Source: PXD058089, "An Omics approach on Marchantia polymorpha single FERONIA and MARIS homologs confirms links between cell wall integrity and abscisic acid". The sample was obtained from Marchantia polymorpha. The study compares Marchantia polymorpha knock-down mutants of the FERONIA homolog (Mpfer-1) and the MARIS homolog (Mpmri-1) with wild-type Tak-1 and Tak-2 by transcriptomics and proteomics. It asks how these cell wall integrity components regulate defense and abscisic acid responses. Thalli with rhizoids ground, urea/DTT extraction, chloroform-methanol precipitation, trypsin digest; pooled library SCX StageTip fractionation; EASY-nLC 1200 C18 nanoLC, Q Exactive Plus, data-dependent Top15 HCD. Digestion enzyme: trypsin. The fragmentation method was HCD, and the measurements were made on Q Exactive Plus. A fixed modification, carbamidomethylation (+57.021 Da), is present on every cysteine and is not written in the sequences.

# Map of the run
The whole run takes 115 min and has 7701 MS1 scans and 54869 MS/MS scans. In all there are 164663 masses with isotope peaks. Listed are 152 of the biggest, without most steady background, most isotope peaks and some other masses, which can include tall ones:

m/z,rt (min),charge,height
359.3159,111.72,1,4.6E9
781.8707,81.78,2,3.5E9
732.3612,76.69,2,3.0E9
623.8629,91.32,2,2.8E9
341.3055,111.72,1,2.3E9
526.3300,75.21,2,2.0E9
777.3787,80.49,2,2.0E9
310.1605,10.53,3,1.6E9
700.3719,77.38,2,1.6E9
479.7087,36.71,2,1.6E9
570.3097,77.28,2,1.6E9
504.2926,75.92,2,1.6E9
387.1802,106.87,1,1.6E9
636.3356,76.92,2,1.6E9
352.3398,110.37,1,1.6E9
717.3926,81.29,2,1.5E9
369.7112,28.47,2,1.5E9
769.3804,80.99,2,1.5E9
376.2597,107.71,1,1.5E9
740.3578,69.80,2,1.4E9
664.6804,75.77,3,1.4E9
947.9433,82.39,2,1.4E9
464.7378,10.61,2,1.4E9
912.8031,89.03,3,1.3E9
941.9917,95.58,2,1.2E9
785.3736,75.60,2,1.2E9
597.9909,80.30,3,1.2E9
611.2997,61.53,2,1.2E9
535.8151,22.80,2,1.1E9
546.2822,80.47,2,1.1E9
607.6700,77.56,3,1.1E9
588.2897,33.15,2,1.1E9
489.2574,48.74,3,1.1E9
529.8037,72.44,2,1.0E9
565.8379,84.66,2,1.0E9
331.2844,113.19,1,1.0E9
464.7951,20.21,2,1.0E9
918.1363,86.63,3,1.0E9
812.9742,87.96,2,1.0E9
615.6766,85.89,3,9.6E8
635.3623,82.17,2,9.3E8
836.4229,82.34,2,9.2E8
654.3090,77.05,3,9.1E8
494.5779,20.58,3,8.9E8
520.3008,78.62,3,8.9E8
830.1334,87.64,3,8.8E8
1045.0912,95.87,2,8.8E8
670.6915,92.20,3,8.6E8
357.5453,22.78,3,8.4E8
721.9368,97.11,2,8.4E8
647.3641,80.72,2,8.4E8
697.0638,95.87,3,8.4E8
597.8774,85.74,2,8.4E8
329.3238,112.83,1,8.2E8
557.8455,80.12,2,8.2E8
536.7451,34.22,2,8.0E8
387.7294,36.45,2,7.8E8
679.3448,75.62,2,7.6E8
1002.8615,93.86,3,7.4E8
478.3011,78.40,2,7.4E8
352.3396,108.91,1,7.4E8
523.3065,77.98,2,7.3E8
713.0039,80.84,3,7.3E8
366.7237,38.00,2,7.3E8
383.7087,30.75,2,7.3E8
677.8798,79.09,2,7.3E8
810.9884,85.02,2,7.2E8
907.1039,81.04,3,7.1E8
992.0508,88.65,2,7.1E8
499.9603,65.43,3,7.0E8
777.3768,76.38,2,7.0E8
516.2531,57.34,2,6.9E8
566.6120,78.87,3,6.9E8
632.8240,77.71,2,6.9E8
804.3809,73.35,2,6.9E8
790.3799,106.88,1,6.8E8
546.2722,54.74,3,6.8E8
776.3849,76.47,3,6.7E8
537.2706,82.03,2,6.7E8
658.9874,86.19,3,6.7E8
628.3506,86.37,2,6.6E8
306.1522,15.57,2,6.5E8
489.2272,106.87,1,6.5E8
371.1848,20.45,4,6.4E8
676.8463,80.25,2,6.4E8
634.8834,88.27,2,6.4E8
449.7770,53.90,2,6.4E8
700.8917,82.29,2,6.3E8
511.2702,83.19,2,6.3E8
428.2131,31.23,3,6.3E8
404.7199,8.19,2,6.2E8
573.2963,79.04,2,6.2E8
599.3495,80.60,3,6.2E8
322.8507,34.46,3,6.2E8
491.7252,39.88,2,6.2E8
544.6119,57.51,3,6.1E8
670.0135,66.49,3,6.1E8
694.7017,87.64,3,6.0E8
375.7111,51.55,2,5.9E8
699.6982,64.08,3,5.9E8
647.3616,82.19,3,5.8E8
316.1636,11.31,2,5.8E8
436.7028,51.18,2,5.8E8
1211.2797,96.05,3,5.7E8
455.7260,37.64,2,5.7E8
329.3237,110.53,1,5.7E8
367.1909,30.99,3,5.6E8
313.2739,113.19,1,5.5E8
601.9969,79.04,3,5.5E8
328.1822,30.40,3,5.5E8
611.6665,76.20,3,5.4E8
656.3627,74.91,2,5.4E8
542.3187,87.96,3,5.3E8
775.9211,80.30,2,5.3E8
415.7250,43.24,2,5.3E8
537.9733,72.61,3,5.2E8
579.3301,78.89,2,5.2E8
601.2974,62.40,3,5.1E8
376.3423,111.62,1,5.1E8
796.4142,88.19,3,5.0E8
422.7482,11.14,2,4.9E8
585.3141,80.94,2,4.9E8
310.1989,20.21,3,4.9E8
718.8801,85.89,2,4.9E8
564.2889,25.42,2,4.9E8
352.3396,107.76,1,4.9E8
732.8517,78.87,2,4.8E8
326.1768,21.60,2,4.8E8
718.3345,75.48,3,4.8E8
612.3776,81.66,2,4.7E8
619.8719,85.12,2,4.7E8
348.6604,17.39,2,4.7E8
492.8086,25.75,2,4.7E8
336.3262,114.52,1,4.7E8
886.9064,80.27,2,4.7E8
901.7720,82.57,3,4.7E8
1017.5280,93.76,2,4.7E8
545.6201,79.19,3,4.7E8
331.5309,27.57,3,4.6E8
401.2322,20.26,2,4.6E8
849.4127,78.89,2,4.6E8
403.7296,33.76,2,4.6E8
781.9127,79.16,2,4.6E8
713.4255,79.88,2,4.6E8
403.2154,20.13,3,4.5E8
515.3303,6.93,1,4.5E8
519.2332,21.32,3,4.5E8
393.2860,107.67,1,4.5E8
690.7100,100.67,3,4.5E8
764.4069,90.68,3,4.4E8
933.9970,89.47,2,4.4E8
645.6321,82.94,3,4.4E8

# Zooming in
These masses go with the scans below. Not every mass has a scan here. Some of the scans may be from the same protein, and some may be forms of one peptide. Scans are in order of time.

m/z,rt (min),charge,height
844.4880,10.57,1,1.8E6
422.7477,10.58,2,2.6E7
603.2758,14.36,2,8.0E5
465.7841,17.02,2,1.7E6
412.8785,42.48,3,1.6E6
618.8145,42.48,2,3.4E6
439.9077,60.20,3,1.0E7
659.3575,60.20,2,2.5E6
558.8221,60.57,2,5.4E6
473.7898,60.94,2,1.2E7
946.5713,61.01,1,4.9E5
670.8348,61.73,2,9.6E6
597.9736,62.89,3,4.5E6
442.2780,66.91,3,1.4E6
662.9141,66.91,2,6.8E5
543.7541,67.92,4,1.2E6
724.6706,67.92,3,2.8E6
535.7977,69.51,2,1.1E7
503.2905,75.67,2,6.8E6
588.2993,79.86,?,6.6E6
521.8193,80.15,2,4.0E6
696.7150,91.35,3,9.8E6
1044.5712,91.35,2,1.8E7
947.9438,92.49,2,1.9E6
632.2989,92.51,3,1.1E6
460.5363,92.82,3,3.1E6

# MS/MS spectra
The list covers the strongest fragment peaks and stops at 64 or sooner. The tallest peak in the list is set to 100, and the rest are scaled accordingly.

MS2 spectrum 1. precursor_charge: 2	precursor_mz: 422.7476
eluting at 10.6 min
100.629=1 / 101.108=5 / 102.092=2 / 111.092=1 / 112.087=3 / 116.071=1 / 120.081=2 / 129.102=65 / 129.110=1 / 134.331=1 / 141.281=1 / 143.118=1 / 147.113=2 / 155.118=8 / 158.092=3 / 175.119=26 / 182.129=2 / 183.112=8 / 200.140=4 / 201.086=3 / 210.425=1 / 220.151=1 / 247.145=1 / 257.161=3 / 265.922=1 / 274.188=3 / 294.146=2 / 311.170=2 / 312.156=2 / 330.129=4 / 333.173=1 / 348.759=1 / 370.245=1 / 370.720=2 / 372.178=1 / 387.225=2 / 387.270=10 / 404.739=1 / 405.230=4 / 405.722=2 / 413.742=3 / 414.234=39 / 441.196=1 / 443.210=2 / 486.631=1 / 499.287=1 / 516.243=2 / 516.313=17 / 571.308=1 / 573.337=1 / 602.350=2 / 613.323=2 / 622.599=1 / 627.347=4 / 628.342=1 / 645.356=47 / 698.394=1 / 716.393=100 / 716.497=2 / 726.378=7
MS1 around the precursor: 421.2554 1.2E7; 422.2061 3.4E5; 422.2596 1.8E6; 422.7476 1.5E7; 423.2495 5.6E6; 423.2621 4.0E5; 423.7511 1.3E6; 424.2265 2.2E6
Candidate sequences:
#1 KAEELVR | 0.99
Source protein: Cysteine synthase (AXG93_1913s1090, A0A176WIG9)
Peaks accounted for: 175.12 [y1] | 274.19 [y2] | 387.27 [y3] | 516.31 [y4] | 645.36 [y5] | 716.39 [y6] | 200.14 [b2] | 571.31 [b5] | 158.09 [y1-NH3] | 257.16 [y2-NH3] | 370.25 [y3-NH3] | 499.29 [y4-NH3] | 627.35 [y5-H2O] | 182.13 [b2-H2O] | 183.11 [b2-NH3] | 311.17 [b3-H2O] | 312.16 [b3-NH3] | 441.20 [b4-NH3] | 101.11 [a1] | 413.74 [precursor-H2O++] | 414.23 [precursor-NH3++] | 201.09 [AE internal] | 330.13 [AEE internal] | 372.18 [EEL internal] | 443.21 [AEEL internal] | 112.09 [imm R-NH3]

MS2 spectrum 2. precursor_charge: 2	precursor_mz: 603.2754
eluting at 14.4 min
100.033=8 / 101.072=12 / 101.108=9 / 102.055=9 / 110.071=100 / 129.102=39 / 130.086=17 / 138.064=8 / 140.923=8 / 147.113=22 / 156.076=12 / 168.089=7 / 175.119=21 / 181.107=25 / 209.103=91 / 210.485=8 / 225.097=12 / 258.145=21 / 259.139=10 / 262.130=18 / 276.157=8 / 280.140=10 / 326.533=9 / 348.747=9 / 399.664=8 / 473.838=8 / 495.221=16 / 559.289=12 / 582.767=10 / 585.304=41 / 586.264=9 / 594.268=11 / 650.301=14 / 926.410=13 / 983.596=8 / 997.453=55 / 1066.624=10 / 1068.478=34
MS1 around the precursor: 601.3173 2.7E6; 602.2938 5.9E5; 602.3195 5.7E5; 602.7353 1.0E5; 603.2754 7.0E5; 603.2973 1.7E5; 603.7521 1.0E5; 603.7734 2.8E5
Candidate sequences:
#1 HARTDEAM[+15.9949]MK | 0.25
#2 HARTDEAMM[+15.9949]K | 0.15
The site of the modification is ambiguous.
Source protein: Uncharacterized protein (AXG93_3818s1570, A0A176VGS4), if the peptide is right
Peaks accounted for, assuming the first: 147.11 [y1] | 997.45 [y8] | 1068.48 [y9] | 209.10 [b2] | 129.10 [y1-H2O] | 130.09 [y1-NH3] | 181.11 [a2] | 594.27 [precursor-H2O++] | 101.11 [imm K] | 102.06 [imm E] | 110.07 [imm H]

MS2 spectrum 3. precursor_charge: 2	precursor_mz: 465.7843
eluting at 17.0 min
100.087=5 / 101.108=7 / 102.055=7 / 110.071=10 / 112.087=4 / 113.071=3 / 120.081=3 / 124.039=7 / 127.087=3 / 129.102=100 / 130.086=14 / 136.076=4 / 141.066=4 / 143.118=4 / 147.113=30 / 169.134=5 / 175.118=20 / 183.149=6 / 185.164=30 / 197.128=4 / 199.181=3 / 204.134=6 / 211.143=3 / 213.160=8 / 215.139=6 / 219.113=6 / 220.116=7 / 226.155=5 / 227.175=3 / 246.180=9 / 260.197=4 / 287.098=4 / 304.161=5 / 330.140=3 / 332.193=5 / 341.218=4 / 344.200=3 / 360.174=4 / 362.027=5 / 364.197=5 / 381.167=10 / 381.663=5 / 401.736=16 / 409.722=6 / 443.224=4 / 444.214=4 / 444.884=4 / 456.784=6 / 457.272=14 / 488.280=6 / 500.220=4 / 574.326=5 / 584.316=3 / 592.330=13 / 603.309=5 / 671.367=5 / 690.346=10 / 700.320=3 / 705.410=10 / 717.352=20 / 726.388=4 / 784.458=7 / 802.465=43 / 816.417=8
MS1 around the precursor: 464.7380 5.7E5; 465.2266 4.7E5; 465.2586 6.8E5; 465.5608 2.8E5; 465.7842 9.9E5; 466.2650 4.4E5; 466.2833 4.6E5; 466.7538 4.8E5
Candidate sequences:
#1 KPLSTGSLK | 0.99
Source protein: SHSP domain-containing protein (AXG93_4332s1130, A0A176W4U3)
Peaks accounted for: 147.11 [y1] | 260.20 [y2] | 592.33 [y6] | 705.41 [y7] | 802.47 [y8] | 401.74 [y8++] | 226.16 [b2] | 671.37 [b7] | 784.46 [b8] | 129.10 [y1-H2O] | 130.09 [y1-NH3] | 574.33 [y6-H2O] | 344.20 [y7-H2O++] | 101.11 [a1] | 456.78 [precursor-H2O++] | 457.27 [precursor-NH3++]

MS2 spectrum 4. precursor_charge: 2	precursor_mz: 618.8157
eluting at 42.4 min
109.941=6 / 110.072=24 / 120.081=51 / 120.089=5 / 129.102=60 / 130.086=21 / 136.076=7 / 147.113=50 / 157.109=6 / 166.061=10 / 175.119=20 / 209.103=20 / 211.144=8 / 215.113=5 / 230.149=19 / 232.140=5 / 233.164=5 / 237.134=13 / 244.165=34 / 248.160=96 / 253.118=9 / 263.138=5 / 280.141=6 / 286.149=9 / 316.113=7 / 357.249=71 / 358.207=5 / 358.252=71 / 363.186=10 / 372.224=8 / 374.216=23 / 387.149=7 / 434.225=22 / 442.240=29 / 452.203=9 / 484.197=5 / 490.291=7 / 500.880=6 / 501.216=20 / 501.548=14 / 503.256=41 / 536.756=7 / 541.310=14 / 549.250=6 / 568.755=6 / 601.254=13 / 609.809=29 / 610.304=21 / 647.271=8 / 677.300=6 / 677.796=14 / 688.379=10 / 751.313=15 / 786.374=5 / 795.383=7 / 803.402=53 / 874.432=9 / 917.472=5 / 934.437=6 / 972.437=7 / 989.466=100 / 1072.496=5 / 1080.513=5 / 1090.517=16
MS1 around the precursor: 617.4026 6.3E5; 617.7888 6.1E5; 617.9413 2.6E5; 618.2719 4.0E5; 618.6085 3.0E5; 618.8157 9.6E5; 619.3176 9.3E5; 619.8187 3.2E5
Candidate sequences:
#1 RVADVFDADTK | 0.99
Source protein: Uncharacterized protein (AXG93_4875s1380, A0A176WMN7)
Peaks accounted for: 147.11 [y1] | 248.16 [y2] | 363.19 [y3] | 434.23 [y4] | 549.25 [y5] | 795.38 [y7] | 1080.51 [y10] | 442.24 [b4] | 541.31 [b5] | 688.38 [b6] | 803.40 [b7] | 874.43 [b8] | 989.47 [b9] | 1090.52 [b10] | 129.10 [y1-H2O] | 130.09 [y1-NH3] | 230.15 [y2-H2O] | 786.37 [b7-NH3] | 972.44 [b9-NH3] | 1072.50 [b10-H2O] | 536.76 [b10-H2O++] | 609.81 [precursor-H2O++] | 610.30 [precursor-NH3++] | 120.08 [imm F]

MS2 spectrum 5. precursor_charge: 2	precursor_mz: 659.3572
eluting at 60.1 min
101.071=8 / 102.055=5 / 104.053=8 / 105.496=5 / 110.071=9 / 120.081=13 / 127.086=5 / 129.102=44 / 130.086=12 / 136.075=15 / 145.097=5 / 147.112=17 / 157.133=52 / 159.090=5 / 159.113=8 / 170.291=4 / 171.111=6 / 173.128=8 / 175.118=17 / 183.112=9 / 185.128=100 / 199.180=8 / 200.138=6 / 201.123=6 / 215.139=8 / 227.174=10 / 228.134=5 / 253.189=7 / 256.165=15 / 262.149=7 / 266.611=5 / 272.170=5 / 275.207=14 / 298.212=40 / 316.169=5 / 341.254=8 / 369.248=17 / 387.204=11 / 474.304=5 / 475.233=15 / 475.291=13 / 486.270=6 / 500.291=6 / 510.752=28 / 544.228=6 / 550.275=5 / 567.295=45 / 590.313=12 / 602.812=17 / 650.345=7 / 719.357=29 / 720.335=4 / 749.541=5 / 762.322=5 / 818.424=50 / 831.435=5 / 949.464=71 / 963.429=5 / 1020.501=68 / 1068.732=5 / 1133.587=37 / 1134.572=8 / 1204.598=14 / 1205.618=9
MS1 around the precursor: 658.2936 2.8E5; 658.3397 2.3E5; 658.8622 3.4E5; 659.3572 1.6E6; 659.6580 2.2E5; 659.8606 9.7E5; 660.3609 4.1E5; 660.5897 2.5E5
Candidate sequences:
#1 IALAMVEDAEKK | 0.99
Source protein: Cysteine synthase (AXG93_1913s1090, A0A176WIG9)
Peaks accounted for: 147.11 [y1] | 275.21 [y2] | 475.29 [y4] | 590.31 [y5] | 719.36 [y6] | 818.42 [y7] | 949.46 [y8] | 475.23 [y8++] | 1020.50 [y9] | 510.75 [y9++] | 1133.59 [y10] | 567.30 [y10++] | 602.81 [y11++] | 185.13 [b2] | 298.21 [b3] | 369.25 [b4] | 500.29 [b5] | 129.10 [y1-H2O] | 130.09 [y1-NH3] | 157.13 [a2] | 341.25 [a4] | 650.35 [precursor-H2O++] | 256.17 [ALA internal] | 316.17 [LAM internal] | 387.20 [ALAM internal] | 102.06 [imm E] | 104.05 [imm M]

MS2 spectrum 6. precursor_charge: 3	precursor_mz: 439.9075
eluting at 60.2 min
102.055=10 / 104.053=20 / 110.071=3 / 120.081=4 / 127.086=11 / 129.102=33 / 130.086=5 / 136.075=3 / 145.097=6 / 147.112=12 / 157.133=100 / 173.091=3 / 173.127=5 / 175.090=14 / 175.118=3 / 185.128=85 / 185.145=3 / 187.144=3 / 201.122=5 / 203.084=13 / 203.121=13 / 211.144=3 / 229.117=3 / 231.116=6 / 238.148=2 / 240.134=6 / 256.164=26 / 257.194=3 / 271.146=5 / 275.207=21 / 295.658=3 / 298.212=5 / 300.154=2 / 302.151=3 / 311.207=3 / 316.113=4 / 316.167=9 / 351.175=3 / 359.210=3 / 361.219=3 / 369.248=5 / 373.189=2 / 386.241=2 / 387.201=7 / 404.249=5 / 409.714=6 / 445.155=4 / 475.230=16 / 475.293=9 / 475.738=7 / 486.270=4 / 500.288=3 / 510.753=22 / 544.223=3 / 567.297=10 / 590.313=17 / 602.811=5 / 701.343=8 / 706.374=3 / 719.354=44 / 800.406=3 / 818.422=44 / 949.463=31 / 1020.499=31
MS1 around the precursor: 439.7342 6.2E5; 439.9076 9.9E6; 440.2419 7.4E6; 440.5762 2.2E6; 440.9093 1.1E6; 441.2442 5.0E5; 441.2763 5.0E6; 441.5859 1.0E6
Same neutral mass as scan 5, at another charge and at about the same time. The peaks in common include that scan's y6, y7, y8, y8++, y9, y9++, y10++ and y11++.
Candidate sequences:
#1 IALAMVEDAEKK | 0.99
Source protein: Cysteine synthase (AXG93_1913s1090, A0A176WIG9)
Peaks accounted for: 147.11 [y1] | 275.21 [y2] | 404.25 [y3] | 238.15 [y4++] | 590.31 [y5] | 295.66 [y5++] | 719.35 [y6] | 818.42 [y7] | 409.71 [y7++] | 949.46 [y8] | 475.23 [y8++] | 1020.50 [y9] | 510.75 [y9++] | 567.30 [y10++] | 602.81 [y11++] | 185.13 [b2] | 298.21 [b3] | 369.25 [b4] | 500.29 [b5] | 129.10 [y1-H2O] | 130.09 [y1-NH3] | 257.19 [y2-H2O] | 386.24 [y3-H2O] | 701.34 [y6-H2O] | 351.18 [y6-H2O++] | 800.41 [y7-H2O] | 157.13 [a2] | 175.09 [AM-CO internal] | 201.12 [VE-CO internal] | 203.08 [AM internal] | 203.12 [MV-CO internal] | 229.12 [VE internal] | 231.12 [MV internal] | 256.16 [ALA internal] | 302.15 [AMV internal] | 316.11 [EDA internal] | 316.17 [LAM internal] | 445.16 [EDAE internal] | 102.06 [imm E] | 104.05 [imm M]

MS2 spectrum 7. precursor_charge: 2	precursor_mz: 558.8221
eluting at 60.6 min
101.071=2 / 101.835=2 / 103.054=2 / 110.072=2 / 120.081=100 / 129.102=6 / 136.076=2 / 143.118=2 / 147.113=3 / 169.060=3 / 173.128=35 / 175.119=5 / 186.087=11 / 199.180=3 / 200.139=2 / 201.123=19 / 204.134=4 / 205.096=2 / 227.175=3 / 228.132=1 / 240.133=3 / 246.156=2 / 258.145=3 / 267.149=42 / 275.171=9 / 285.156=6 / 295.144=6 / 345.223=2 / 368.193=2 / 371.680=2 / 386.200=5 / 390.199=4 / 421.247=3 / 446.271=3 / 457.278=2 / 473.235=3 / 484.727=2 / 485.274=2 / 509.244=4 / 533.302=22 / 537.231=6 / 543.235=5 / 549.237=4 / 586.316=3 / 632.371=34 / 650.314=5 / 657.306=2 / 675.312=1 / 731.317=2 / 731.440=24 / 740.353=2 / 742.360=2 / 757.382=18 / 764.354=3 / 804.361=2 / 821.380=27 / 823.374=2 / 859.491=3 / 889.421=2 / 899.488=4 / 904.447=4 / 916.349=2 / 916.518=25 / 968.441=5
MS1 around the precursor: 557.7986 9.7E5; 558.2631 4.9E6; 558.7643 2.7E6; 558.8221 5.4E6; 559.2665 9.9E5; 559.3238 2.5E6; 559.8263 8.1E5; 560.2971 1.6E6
Candidate sequences:
#1 SLGQVVSTVAR | 0.99
Source protein: Uncharacterized protein (AXG93_4875s1380, A0A176WMN7)
Peaks accounted for: 175.12 [y1] | 246.16 [y2] | 345.22 [y3] | 446.27 [y4] | 533.30 [y5] | 632.37 [y6] | 731.44 [y7] | 859.49 [y8] | 916.52 [y9] | 201.12 [b2] | 258.15 [b3] | 386.20 [b4] | 485.27 [b5] | 421.25 [y8-H2O++] | 899.49 [y9-NH3] | 240.13 [b3-H2O] | 368.19 [b4-H2O] | 173.13 [a2] | 457.28 [a5] | 285.16 [GQV internal] | 101.07 [imm Q]
Probable co-eluting peptide: FFGNLM[+15.9949]DAGK [z=2] - 147.11 [y1] | 204.13 [y2] | 275.17 [y3] | 295.14 [b2] | 390.20 [y4] | 537.23 [y5] | 650.31 [y6] | 764.35 [y7] | 821.38 [y8]

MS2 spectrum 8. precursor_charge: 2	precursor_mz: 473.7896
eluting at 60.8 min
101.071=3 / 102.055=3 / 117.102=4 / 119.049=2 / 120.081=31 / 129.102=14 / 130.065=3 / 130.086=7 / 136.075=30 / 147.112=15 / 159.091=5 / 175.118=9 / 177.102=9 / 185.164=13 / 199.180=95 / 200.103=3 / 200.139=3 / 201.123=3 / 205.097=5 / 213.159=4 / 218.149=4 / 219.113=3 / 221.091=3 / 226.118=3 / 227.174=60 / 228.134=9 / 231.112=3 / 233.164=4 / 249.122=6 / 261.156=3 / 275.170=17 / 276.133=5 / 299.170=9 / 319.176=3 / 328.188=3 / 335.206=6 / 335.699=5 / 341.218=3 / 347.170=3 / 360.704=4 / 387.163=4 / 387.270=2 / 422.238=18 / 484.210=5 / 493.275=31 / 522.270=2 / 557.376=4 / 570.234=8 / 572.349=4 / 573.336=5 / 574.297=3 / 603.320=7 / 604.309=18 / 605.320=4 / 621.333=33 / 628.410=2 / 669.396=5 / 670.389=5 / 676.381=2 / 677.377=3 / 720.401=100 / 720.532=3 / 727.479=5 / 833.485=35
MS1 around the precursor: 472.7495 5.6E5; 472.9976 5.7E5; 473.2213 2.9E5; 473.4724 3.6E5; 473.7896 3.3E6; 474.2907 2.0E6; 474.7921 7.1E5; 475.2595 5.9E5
Candidate sequences:
#1 ILVQAFGAK | 0.99
Source protein: Cysteine synthase (AXG93_1913s1090, A0A176WIG9)
Peaks accounted for: 147.11 [y1] | 218.15 [y2] | 275.17 [y3] | 422.24 [y4] | 493.28 [y5] | 621.33 [y6] | 720.40 [y7] | 360.70 [y7++] | 833.49 [y8] | 227.17 [b2] | 129.10 [y1-H2O] | 130.09 [y1-NH3] | 200.14 [y2-H2O] | 201.12 [y2-NH3] | 604.31 [y6-NH3] | 199.18 [a2] | 177.10 [FG-CO internal] | 185.16 [LV-CO internal] | 200.10 [QA internal] | 205.10 [FG internal] | 213.16 [LV internal] | 219.11 [AF internal] | 228.13 [VQ internal] | 276.13 [AFG internal] | 299.17 [VQA internal] | 341.22 [LVQ internal] | 347.17 [QAF internal] | 101.07 [imm Q] | 120.08 [imm F]

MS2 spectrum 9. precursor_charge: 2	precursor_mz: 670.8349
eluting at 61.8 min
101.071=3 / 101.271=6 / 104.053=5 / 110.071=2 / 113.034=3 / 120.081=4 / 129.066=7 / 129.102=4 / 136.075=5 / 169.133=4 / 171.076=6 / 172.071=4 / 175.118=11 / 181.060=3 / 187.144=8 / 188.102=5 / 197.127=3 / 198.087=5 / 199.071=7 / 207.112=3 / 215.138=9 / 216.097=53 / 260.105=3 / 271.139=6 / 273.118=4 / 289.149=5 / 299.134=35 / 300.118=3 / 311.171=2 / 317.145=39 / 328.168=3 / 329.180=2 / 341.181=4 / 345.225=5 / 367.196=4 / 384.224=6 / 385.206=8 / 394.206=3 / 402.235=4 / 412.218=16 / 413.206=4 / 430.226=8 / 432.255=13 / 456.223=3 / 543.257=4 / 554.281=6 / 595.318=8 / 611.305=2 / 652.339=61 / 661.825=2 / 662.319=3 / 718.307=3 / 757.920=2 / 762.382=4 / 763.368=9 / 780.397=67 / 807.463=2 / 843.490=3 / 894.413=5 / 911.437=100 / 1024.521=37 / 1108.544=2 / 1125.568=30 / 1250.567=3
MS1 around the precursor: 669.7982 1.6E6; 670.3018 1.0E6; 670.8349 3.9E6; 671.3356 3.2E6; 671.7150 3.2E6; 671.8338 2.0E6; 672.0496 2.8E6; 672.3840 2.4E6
Candidate sequences:
#1 TNTLMQGYSGIR | 0.99
Source protein: Phenylalanine ammonia-lyase (Mp_1g05220, A0AAF6ALP6)
Peaks accounted for: 175.12 [y1] | 345.23 [y3] | 432.26 [y4] | 595.32 [y5] | 652.34 [y6] | 780.40 [y7] | 911.44 [y8] | 456.22 [y8++] | 1024.52 [y9] | 1125.57 [y10] | 216.10 [b2] | 317.15 [b3] | 430.23 [b4] | 762.38 [y7-H2O] | 763.37 [y7-NH3] | 894.41 [y8-NH3] | 1108.54 [y10-NH3] | 554.28 [y10-H2O++] | 611.31 [y11-H2O++] | 198.09 [b2-H2O] | 199.07 [b2-NH3] | 299.13 [b3-H2O] | 300.12 [b3-NH3] | 412.22 [b4-H2O] | 413.21 [b4-NH3] | 543.26 [b5-H2O] | 188.10 [a2] | 289.15 [a3] | 402.24 [a4] | 661.83 [precursor-H2O++] | 662.32 [precursor-NH3++] | 187.14 [TL-CO internal] | 197.13 [TL-H2O internal] | 215.14 [TL internal] | 260.11 [MQ internal] | 311.17 [NTL-H2O internal] | 329.18 [NTL internal] | 101.07 [imm Q] | 104.05 [imm M] | 136.08 [imm Y]

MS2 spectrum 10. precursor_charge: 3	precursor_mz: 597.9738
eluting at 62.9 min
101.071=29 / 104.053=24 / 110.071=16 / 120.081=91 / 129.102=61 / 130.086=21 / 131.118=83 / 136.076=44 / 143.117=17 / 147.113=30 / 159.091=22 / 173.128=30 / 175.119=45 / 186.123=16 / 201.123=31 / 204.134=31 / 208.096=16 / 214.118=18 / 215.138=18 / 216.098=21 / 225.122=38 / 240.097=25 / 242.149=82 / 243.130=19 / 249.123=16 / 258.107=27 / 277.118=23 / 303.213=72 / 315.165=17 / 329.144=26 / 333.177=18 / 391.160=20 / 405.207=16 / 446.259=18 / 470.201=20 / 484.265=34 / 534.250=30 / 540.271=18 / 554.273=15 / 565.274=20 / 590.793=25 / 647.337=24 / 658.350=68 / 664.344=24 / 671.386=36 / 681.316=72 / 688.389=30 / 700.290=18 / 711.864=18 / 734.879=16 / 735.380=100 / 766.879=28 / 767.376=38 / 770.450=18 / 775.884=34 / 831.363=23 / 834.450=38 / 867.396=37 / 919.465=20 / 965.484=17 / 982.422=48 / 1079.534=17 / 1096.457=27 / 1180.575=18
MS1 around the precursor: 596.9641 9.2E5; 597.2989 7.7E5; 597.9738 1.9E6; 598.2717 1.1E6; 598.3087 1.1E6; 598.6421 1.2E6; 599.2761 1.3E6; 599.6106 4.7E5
Candidate sequences:
#1 LQQELTNMVAVM[+15.9949]DKR | 0.99
Source protein: MSP domain-containing protein (AXG93_3005s1240, A0A176WLE5)
Peaks accounted for: 175.12 [y1] | 303.21 [y2] | 565.27 [y4] | 664.34 [y5] | 735.38 [y6] | 834.45 [y7] | 965.48 [y8] | 1079.53 [y9] | 540.27 [y9++] | 1180.58 [y10] | 590.79 [y10++] | 647.34 [y11++] | 711.86 [y12++] | 775.88 [y13++] | 242.15 [b2] | 671.39 [y6-CH4SO] | 770.45 [y7-CH4SO] | 766.88 [y13-H2O++] | 767.38 [y13-NH3++] | 225.12 [b2-NH3] | 101.07 [imm Q] | 104.05 [imm M]

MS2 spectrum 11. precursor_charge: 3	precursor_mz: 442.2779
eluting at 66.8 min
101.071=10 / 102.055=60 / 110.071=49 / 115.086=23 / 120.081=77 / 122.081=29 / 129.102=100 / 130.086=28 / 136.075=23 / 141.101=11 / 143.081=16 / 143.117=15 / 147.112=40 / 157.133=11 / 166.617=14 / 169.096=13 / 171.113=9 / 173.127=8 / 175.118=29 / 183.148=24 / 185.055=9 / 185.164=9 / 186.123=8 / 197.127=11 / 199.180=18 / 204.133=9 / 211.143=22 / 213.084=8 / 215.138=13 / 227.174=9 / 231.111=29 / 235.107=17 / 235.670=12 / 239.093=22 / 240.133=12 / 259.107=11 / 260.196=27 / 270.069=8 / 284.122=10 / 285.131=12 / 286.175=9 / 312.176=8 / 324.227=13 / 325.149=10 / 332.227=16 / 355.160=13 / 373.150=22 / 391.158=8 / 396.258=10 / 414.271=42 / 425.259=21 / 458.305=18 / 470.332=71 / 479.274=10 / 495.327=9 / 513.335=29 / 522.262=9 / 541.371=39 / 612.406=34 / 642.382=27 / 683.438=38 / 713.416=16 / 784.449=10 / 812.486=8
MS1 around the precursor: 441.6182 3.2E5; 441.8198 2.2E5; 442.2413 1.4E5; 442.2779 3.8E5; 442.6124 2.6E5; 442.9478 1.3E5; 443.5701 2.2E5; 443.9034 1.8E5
Candidate sequences:
#1 KTLAVEAAAPLLK | 0.99
Source protein: Phenylalanine ammonia-lyase (Mp_1g05220, A0AAF6ALP6)
Peaks accounted for: 147.11 [y1] | 260.20 [y2] | 470.33 [y4] | 235.67 [y4++] | 541.37 [y5] | 612.41 [y6] | 683.44 [y7] | 812.49 [y8] | 414.27 [b4] | 513.34 [b5] | 642.38 [b6] | 713.42 [b7] | 784.45 [b8] | 129.10 [y1-H2O] | 130.09 [y1-NH3] | 396.26 [b4-H2O] | 495.33 [b5-H2O] | 240.13 [AAP internal] | 286.18 [TLA internal] | 324.23 [PLL internal] | 102.06 [imm E]

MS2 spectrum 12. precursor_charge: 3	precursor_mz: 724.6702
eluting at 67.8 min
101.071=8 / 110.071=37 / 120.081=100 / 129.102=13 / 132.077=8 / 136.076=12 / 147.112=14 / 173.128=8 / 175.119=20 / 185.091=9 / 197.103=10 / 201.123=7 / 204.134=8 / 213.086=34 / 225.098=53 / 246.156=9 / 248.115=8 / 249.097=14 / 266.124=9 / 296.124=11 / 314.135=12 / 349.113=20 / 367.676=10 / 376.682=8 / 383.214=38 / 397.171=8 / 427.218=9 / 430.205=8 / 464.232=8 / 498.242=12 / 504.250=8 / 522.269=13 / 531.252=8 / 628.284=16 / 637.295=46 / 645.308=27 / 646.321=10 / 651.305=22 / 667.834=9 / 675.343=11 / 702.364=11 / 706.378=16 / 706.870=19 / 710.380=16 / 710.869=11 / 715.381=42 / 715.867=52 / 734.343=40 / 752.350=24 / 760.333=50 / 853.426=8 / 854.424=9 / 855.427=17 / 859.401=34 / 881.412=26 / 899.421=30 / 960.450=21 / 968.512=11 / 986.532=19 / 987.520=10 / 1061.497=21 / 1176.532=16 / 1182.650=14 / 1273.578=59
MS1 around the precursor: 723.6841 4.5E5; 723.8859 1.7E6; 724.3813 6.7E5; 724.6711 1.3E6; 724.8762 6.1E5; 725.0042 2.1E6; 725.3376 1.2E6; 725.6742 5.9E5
Candidate sequences:
#1 HSPTVETFPDTTVDFDHAR | 0.99
Source protein: Uncharacterized protein (AXG93_4316s1630, A0A176VRX8)
Peaks accounted for: 175.12 [y1] | 246.16 [y2] | 383.21 [y3] | 498.24 [y4] | 645.31 [y5] | 760.33 [y6] | 859.40 [y7] | 430.21 [y7++] | 960.45 [y8] | 1061.50 [y9] | 531.25 [y9++] | 1176.53 [y10] | 1273.58 [y11] | 637.30 [y11++] | 225.10 [b2] | 522.27 [b5] | 651.31 [b6] | 752.35 [b7] | 376.68 [b7++] | 899.42 [b8] | 628.28 [y5-NH3] | 504.25 [b5-H2O] | 734.34 [b7-H2O] | 367.68 [b7-H2O++] | 881.41 [b8-H2O] | 197.10 [a2] | 173.13 [TV-CO internal] | 185.09 [SP internal] | 201.12 [TV internal] | 213.09 [PD internal] | 296.12 [PDT-H2O internal] | 314.14 [PDT internal] | 427.22 [PTVE internal] | 110.07 [imm H] | 120.08 [imm F]

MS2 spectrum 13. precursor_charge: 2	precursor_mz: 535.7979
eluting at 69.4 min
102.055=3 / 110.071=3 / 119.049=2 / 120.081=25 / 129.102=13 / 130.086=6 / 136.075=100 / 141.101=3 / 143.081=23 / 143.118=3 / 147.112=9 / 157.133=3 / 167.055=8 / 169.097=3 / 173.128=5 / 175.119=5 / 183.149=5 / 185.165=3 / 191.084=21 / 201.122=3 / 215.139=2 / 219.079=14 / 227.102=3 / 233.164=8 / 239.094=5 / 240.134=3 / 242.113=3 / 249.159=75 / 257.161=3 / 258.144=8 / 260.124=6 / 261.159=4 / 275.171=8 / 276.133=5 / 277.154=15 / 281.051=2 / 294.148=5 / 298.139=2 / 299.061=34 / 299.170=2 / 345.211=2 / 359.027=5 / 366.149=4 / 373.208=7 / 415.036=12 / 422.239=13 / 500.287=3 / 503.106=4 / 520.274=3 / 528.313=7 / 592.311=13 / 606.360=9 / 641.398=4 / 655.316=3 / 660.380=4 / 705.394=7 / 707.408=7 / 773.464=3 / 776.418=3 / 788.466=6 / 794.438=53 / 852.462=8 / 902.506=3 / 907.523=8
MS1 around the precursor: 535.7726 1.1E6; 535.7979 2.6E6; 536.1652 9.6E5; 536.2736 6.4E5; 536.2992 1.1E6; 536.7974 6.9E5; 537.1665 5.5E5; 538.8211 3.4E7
Candidate sequences:
#1 YLSTALFQK | 0.99
Source protein: Cysteine synthase (AXG93_1913s1090, A0A176WIG9)
Peaks accounted for: 147.11 [y1] | 275.17 [y2] | 422.24 [y3] | 606.36 [y5] | 707.41 [y6] | 794.44 [y7] | 907.52 [y8] | 277.15 [b2] | 129.10 [y1-H2O] | 130.09 [y1-NH3] | 257.16 [y2-H2O] | 258.14 [y2-NH3] | 249.16 [a2] | 173.13 [LS-CO internal] | 201.12 [LS internal] | 233.16 [LF-CO internal] | 242.11 [STA-H2O internal] | 260.12 [STA internal] | 261.16 [LF internal] | 276.13 [FQ internal] | 373.21 [LSTA internal] | 120.08 [imm F] | 136.08 [imm Y]

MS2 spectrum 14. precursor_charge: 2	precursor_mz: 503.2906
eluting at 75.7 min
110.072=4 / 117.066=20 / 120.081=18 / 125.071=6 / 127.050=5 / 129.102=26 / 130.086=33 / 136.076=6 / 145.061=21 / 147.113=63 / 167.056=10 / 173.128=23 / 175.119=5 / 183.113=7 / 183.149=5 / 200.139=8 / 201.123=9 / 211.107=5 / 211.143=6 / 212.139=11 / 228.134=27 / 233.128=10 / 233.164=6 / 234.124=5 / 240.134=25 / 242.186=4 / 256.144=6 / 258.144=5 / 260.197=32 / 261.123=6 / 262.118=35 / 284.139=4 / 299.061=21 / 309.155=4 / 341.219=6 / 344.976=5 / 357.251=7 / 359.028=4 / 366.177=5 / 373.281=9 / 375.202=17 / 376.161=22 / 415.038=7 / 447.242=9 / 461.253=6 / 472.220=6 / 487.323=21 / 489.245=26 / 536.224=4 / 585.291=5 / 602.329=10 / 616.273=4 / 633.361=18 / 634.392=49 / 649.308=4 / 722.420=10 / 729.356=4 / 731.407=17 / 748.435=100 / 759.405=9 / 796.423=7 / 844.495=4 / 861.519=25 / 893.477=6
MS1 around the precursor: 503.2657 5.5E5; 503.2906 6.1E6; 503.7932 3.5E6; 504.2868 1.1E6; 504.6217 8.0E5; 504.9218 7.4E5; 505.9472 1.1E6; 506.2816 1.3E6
Candidate sequences:
#1 GSLNFNIIK | 0.99
Source protein: Uncharacterized protein (AXG93_4875s1380, A0A176WMN7)
Peaks accounted for: 147.11 [y1] | 260.20 [y2] | 373.28 [y3] | 487.32 [y4] | 634.39 [y5] | 748.44 [y6] | 861.52 [y7] | 145.06 [b2] | 258.14 [b3] | 129.10 [y1-H2O] | 130.09 [y1-NH3] | 242.19 [y2-H2O] | 731.41 [y6-NH3] | 844.50 [y7-NH3] | 127.05 [b2-H2O] | 240.13 [b3-H2O] | 616.27 [b6-NH3] | 729.36 [b7-NH3] | 117.07 [a2] | 173.13 [SL-CO internal] | 183.11 [SL-H2O internal] | 200.14 [LN-CO internal] | 201.12 [SL internal] | 228.13 [LN internal] | 234.12 [NF-CO internal] | 262.12 [NF internal] | 341.22 [NII internal] | 375.20 [LNF internal] | 376.16 [NFN internal] | 489.25 [LNFN internal] | 120.08 [imm F]

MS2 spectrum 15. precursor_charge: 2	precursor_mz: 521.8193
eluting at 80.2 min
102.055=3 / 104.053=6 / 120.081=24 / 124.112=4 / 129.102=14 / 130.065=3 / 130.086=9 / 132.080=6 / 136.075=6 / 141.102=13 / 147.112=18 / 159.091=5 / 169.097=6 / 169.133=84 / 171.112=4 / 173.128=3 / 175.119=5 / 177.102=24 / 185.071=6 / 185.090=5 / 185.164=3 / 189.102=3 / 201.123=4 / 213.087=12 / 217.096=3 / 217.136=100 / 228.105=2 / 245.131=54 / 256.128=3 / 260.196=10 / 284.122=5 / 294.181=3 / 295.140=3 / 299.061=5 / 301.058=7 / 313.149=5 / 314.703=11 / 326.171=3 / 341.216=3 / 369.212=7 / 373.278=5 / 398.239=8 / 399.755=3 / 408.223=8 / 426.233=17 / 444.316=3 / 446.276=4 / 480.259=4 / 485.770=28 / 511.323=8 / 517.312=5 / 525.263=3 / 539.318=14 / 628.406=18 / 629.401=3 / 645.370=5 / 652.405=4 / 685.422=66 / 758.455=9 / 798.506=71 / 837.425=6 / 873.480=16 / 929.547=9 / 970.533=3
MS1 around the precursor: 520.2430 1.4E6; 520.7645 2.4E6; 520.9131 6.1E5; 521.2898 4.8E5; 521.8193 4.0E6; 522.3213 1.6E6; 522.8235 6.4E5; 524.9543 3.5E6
Candidate sequences:
#1 LMIGPSAILK | 0.99
Source protein: Glucosidase 2 subunit beta (Mp_7g05650, A0AAF6BWG9)
Peaks accounted for: 147.11 [y1] | 260.20 [y2] | 373.28 [y3] | 444.32 [y4] | 628.41 [y6] | 314.70 [y6++] | 685.42 [y7] | 798.51 [y8] | 399.76 [y8++] | 929.55 [y9] | 245.13 [b2] | 129.10 [y1-H2O] | 130.09 [y1-NH3] | 217.14 [a2] | 171.11 [IG internal] | 185.09 [PS internal] | 256.13 [PSA internal] | 313.15 [GPSA internal] | 369.21 [PSAI internal] | 104.05 [imm M]

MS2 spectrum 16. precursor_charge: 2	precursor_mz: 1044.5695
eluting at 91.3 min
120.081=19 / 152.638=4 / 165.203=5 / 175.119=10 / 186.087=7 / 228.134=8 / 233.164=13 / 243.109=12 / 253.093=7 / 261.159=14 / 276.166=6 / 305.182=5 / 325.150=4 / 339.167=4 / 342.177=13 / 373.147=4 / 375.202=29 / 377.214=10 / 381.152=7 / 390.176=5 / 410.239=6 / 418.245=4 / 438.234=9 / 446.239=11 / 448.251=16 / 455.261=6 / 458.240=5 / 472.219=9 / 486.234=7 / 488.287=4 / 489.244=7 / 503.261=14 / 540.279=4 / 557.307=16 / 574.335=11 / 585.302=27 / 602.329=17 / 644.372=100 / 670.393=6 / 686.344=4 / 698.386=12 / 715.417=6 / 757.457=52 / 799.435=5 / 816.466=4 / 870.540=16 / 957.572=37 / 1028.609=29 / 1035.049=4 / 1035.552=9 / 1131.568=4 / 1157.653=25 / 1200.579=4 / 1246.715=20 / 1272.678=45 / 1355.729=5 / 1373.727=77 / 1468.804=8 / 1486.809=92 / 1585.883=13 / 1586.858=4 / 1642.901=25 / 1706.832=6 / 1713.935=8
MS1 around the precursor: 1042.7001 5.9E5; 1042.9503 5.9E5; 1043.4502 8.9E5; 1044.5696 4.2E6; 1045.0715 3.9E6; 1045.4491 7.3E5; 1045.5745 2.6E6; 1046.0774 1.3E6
Candidate sequences:
#1 FLNAGVLTDEASILPVATTR | 0.99
Source protein: Phenylalanine ammonia-lyase (Mp_1g05220, A0AAF6ALP6)
Peaks accounted for: 175.12 [y1] | 276.17 [y2] | 377.21 [y3] | 448.25 [y4] | 644.37 [y6] | 757.46 [y7] | 870.54 [y8] | 957.57 [y9] | 1028.61 [y10] | 1157.65 [y11] | 1272.68 [y12] | 1373.73 [y13] | 1486.81 [y14] | 1585.88 [y15] | 1642.90 [y16] | 1713.94 [y17] | 261.16 [b2] | 375.20 [b3] | 446.24 [b4] | 503.26 [b5] | 602.33 [b6] | 715.42 [b7] | 816.47 [b8] | 1131.57 [b11] | 1468.80 [y14-H2O] | 486.23 [b5-NH3] | 585.30 [b6-NH3] | 698.39 [b7-NH3] | 799.44 [b8-NH3] | 1200.58 [b12-H2O] | 233.16 [a2] | 418.25 [a4] | 574.34 [a6] | 186.09 [NA internal] | 228.13 [LN internal] | 243.11 [NAG internal] | 342.18 [NAGV internal] | 120.08 [imm F]

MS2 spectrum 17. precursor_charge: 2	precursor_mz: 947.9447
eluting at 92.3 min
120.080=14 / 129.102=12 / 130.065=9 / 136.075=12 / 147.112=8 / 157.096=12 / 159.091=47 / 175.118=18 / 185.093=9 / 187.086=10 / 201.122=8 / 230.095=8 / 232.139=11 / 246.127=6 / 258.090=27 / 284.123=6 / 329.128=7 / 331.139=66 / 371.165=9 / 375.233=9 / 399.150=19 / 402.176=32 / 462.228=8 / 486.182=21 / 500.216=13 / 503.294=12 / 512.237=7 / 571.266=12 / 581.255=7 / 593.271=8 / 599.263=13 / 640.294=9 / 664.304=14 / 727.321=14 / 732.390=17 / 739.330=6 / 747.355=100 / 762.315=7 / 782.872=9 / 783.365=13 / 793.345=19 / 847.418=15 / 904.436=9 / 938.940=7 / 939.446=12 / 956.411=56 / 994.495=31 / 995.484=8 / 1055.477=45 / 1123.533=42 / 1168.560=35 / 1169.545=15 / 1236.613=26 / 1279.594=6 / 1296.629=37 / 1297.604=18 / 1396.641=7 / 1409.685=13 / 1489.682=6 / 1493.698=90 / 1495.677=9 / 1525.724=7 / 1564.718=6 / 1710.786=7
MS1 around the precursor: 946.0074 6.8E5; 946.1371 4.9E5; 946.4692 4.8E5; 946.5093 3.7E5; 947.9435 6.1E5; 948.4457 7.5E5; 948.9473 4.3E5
Candidate sequences:
#1 SPGEDIQLVYEAMTEGR | 0.99
Source protein: Phenylalanine ammonia-lyase (Mp_1g05220, A0AAF6ALP6)
Peaks accounted for: 175.12 [y1] | 232.14 [y2] | 462.23 [y4] | 593.27 [y5] | 664.30 [y6] | 793.35 [y7] | 956.41 [y8] | 1055.48 [y9] | 1168.56 [y10] | 1296.63 [y11] | 1409.69 [y12] | 1710.79 [y15] | 904.44 [y16++] | 185.09 [b2] | 486.18 [b5] | 599.26 [b6] | 727.32 [b7] | 1279.59 [y11-NH3] | 640.29 [y11-NH3++] | 581.26 [b6-H2O] | 157.10 [a2] | 571.27 [a6] | 938.94 [precursor-H2O++] | 284.12 [PGE internal] | 399.15 [PGED internal] | 136.08 [imm Y] | 939.45 [precursor-H2O++ iso1]

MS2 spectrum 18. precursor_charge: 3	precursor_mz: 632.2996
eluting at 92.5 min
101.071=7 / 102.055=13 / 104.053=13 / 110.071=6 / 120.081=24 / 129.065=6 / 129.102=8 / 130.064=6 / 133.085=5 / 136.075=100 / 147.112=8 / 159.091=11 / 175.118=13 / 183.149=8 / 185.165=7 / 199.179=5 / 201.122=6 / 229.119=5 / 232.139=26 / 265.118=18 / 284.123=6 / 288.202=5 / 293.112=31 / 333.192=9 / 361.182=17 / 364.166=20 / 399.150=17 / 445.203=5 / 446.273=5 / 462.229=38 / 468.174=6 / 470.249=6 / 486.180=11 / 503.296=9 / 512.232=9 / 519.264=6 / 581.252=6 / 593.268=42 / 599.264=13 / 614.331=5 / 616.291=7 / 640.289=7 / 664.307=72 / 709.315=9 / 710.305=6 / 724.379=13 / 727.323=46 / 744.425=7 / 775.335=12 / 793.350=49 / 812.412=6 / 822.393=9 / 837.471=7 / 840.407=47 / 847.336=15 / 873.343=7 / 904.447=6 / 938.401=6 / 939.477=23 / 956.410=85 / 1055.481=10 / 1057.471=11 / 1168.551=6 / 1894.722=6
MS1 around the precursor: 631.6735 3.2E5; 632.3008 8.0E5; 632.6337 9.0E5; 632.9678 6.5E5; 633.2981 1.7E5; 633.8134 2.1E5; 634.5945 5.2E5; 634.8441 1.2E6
Same neutral mass as scan 17, at another charge and at about the same time. The peaks in common include scan 17's y2, y4, y5, y6, y7, y8, y9 and y10.
Candidate sequences:
#1 SPGEDIQLVYEAMTEGR | 0.99
Source protein: Phenylalanine ammonia-lyase (Mp_1g05220, A0AAF6ALP6)
Peaks accounted for: 175.12 [y1] | 232.14 [y2] | 361.18 [y3] | 462.23 [y4] | 593.27 [y5] | 664.31 [y6] | 793.35 [y7] | 956.41 [y8] | 1055.48 [y9] | 1168.55 [y10] | 486.18 [b5] | 599.26 [b6] | 727.32 [b7] | 840.41 [b8] | 939.48 [b9] | 445.20 [y4-NH3] | 775.34 [y7-H2O] | 938.40 [y8-H2O] | 468.17 [b5-H2O] | 581.25 [b6-H2O] | 709.32 [b7-H2O] | 710.31 [b7-NH3] | 822.39 [b8-H2O] | 812.41 [a8] | 201.12 [DI-CO internal] | 229.12 [DI internal] | 265.12 [YE-CO internal] | 284.12 [PGE internal] | 293.11 [YE internal] | 399.15 [PGED internal] | 512.23 [PGEDI internal] | 640.29 [PGEDIQ internal] | 101.07 [imm Q] | 102.06 [imm E] | 104.05 [imm M] | 136.08 [imm Y]

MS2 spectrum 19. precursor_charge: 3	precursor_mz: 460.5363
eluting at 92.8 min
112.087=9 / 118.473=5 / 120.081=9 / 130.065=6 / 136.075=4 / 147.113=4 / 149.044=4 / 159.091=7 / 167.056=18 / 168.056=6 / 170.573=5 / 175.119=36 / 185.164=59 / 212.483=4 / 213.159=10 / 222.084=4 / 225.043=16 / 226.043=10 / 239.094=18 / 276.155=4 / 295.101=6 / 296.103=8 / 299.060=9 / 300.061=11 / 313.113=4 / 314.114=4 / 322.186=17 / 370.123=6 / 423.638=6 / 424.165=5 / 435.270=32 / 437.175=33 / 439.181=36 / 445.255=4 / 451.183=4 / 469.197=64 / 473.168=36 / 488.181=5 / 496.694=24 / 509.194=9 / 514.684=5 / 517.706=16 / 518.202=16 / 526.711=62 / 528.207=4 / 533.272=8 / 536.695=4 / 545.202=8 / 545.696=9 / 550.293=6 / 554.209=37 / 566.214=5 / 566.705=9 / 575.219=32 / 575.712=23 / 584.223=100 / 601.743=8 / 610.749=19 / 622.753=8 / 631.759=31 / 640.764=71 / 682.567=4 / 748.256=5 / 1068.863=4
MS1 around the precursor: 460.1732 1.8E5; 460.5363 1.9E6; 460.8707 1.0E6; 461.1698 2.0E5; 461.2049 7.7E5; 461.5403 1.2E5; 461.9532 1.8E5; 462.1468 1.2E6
Candidate sequences: unknown

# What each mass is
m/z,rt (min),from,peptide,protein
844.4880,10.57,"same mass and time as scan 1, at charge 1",KAEELVR,Cysteine synthase (A0A176WIG9)
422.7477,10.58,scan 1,KAEELVR,Cysteine synthase (A0A176WIG9)
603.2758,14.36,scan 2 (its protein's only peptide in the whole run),HARTDEAM[+15.9949]MK (only a guess),"Uncharacterized protein (A0A176VGS4), if the peptide is right (rests on one peptide)"
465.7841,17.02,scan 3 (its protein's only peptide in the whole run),KPLSTGSLK,SHSP domain-containing protein (A0A176W4U3) (rests on one peptide)
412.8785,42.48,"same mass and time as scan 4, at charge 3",RVADVFDADTK,Uncharacterized protein (A0A176WMN7)
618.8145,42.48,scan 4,RVADVFDADTK,Uncharacterized protein (A0A176WMN7)
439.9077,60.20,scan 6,IALAMVEDAEKK,Cysteine synthase (A0A176WIG9)
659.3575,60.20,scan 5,IALAMVEDAEKK,Cysteine synthase (A0A176WIG9)
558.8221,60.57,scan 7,SLGQVVSTVAR,Uncharacterized protein (A0A176WMN7)
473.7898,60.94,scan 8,ILVQAFGAK,Cysteine synthase (A0A176WIG9)
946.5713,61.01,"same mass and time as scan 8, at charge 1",ILVQAFGAK,Cysteine synthase (A0A176WIG9)
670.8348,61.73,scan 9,TNTLMQGYSGIR,Phenylalanine ammonia-lyase (A0AAF6ALP6)
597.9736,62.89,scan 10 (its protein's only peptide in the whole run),LQQELTNMVAVM[+15.9949]DKR,MSP domain-containing protein (A0A176WLE5) (rests on one peptide)
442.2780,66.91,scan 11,KTLAVEAAAPLLK,Phenylalanine ammonia-lyase (A0AAF6ALP6)
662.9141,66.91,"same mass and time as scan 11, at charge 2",KTLAVEAAAPLLK,Phenylalanine ammonia-lyase (A0AAF6ALP6)
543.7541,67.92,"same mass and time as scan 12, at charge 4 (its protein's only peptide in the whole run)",HSPTVETFPDTTVDFDHAR,Uncharacterized protein (A0A176VRX8) (rests on one peptide)
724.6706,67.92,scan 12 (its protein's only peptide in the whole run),HSPTVETFPDTTVDFDHAR,Uncharacterized protein (A0A176VRX8) (rests on one peptide)
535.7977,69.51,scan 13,YLSTALFQK,Cysteine synthase (A0A176WIG9)
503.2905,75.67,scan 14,GSLNFNIIK,Uncharacterized protein (A0A176WMN7)
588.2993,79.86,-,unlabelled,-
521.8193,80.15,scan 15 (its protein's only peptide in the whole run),LMIGPSAILK,Glucosidase 2 subunit beta (A0AAF6BWG9) (rests on one peptide)
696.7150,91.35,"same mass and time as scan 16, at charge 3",FLNAGVLTDEASILPVATTR,Phenylalanine ammonia-lyase (A0AAF6ALP6)
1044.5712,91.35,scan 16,FLNAGVLTDEASILPVATTR,Phenylalanine ammonia-lyase (A0AAF6ALP6)
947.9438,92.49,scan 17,SPGEDIQLVYEAMTEGR,Phenylalanine ammonia-lyase (A0AAF6ALP6)
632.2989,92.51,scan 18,SPGEDIQLVYEAMTEGR,Phenylalanine ammonia-lyase (A0AAF6ALP6)
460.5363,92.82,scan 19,unlabelled,-

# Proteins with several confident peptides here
- Scans 1, 5, 6, 8 and 13: 4 peptides of Cysteine synthase (AXG93_1913s1090, A0A176WIG9). These scans cover residues 196-207, 254-262, 278-284 and 449-457 of its 494 residues.
- Scans 4, 7 and 14: 3 peptides of Uncharacterized protein (AXG93_4875s1380, A0A176WMN7). These scans cover residues 88-98, 170-180 and 190-198 of its 448 residues.
- Scans 9, 11, 16, 17 and 18: 4 peptides of Phenylalanine ammonia-lyase (Mp_1g05220, A0AAF6ALP6). These scans cover residues 131-150, 157-168, 538-550 and 659-675 of its 699 residues.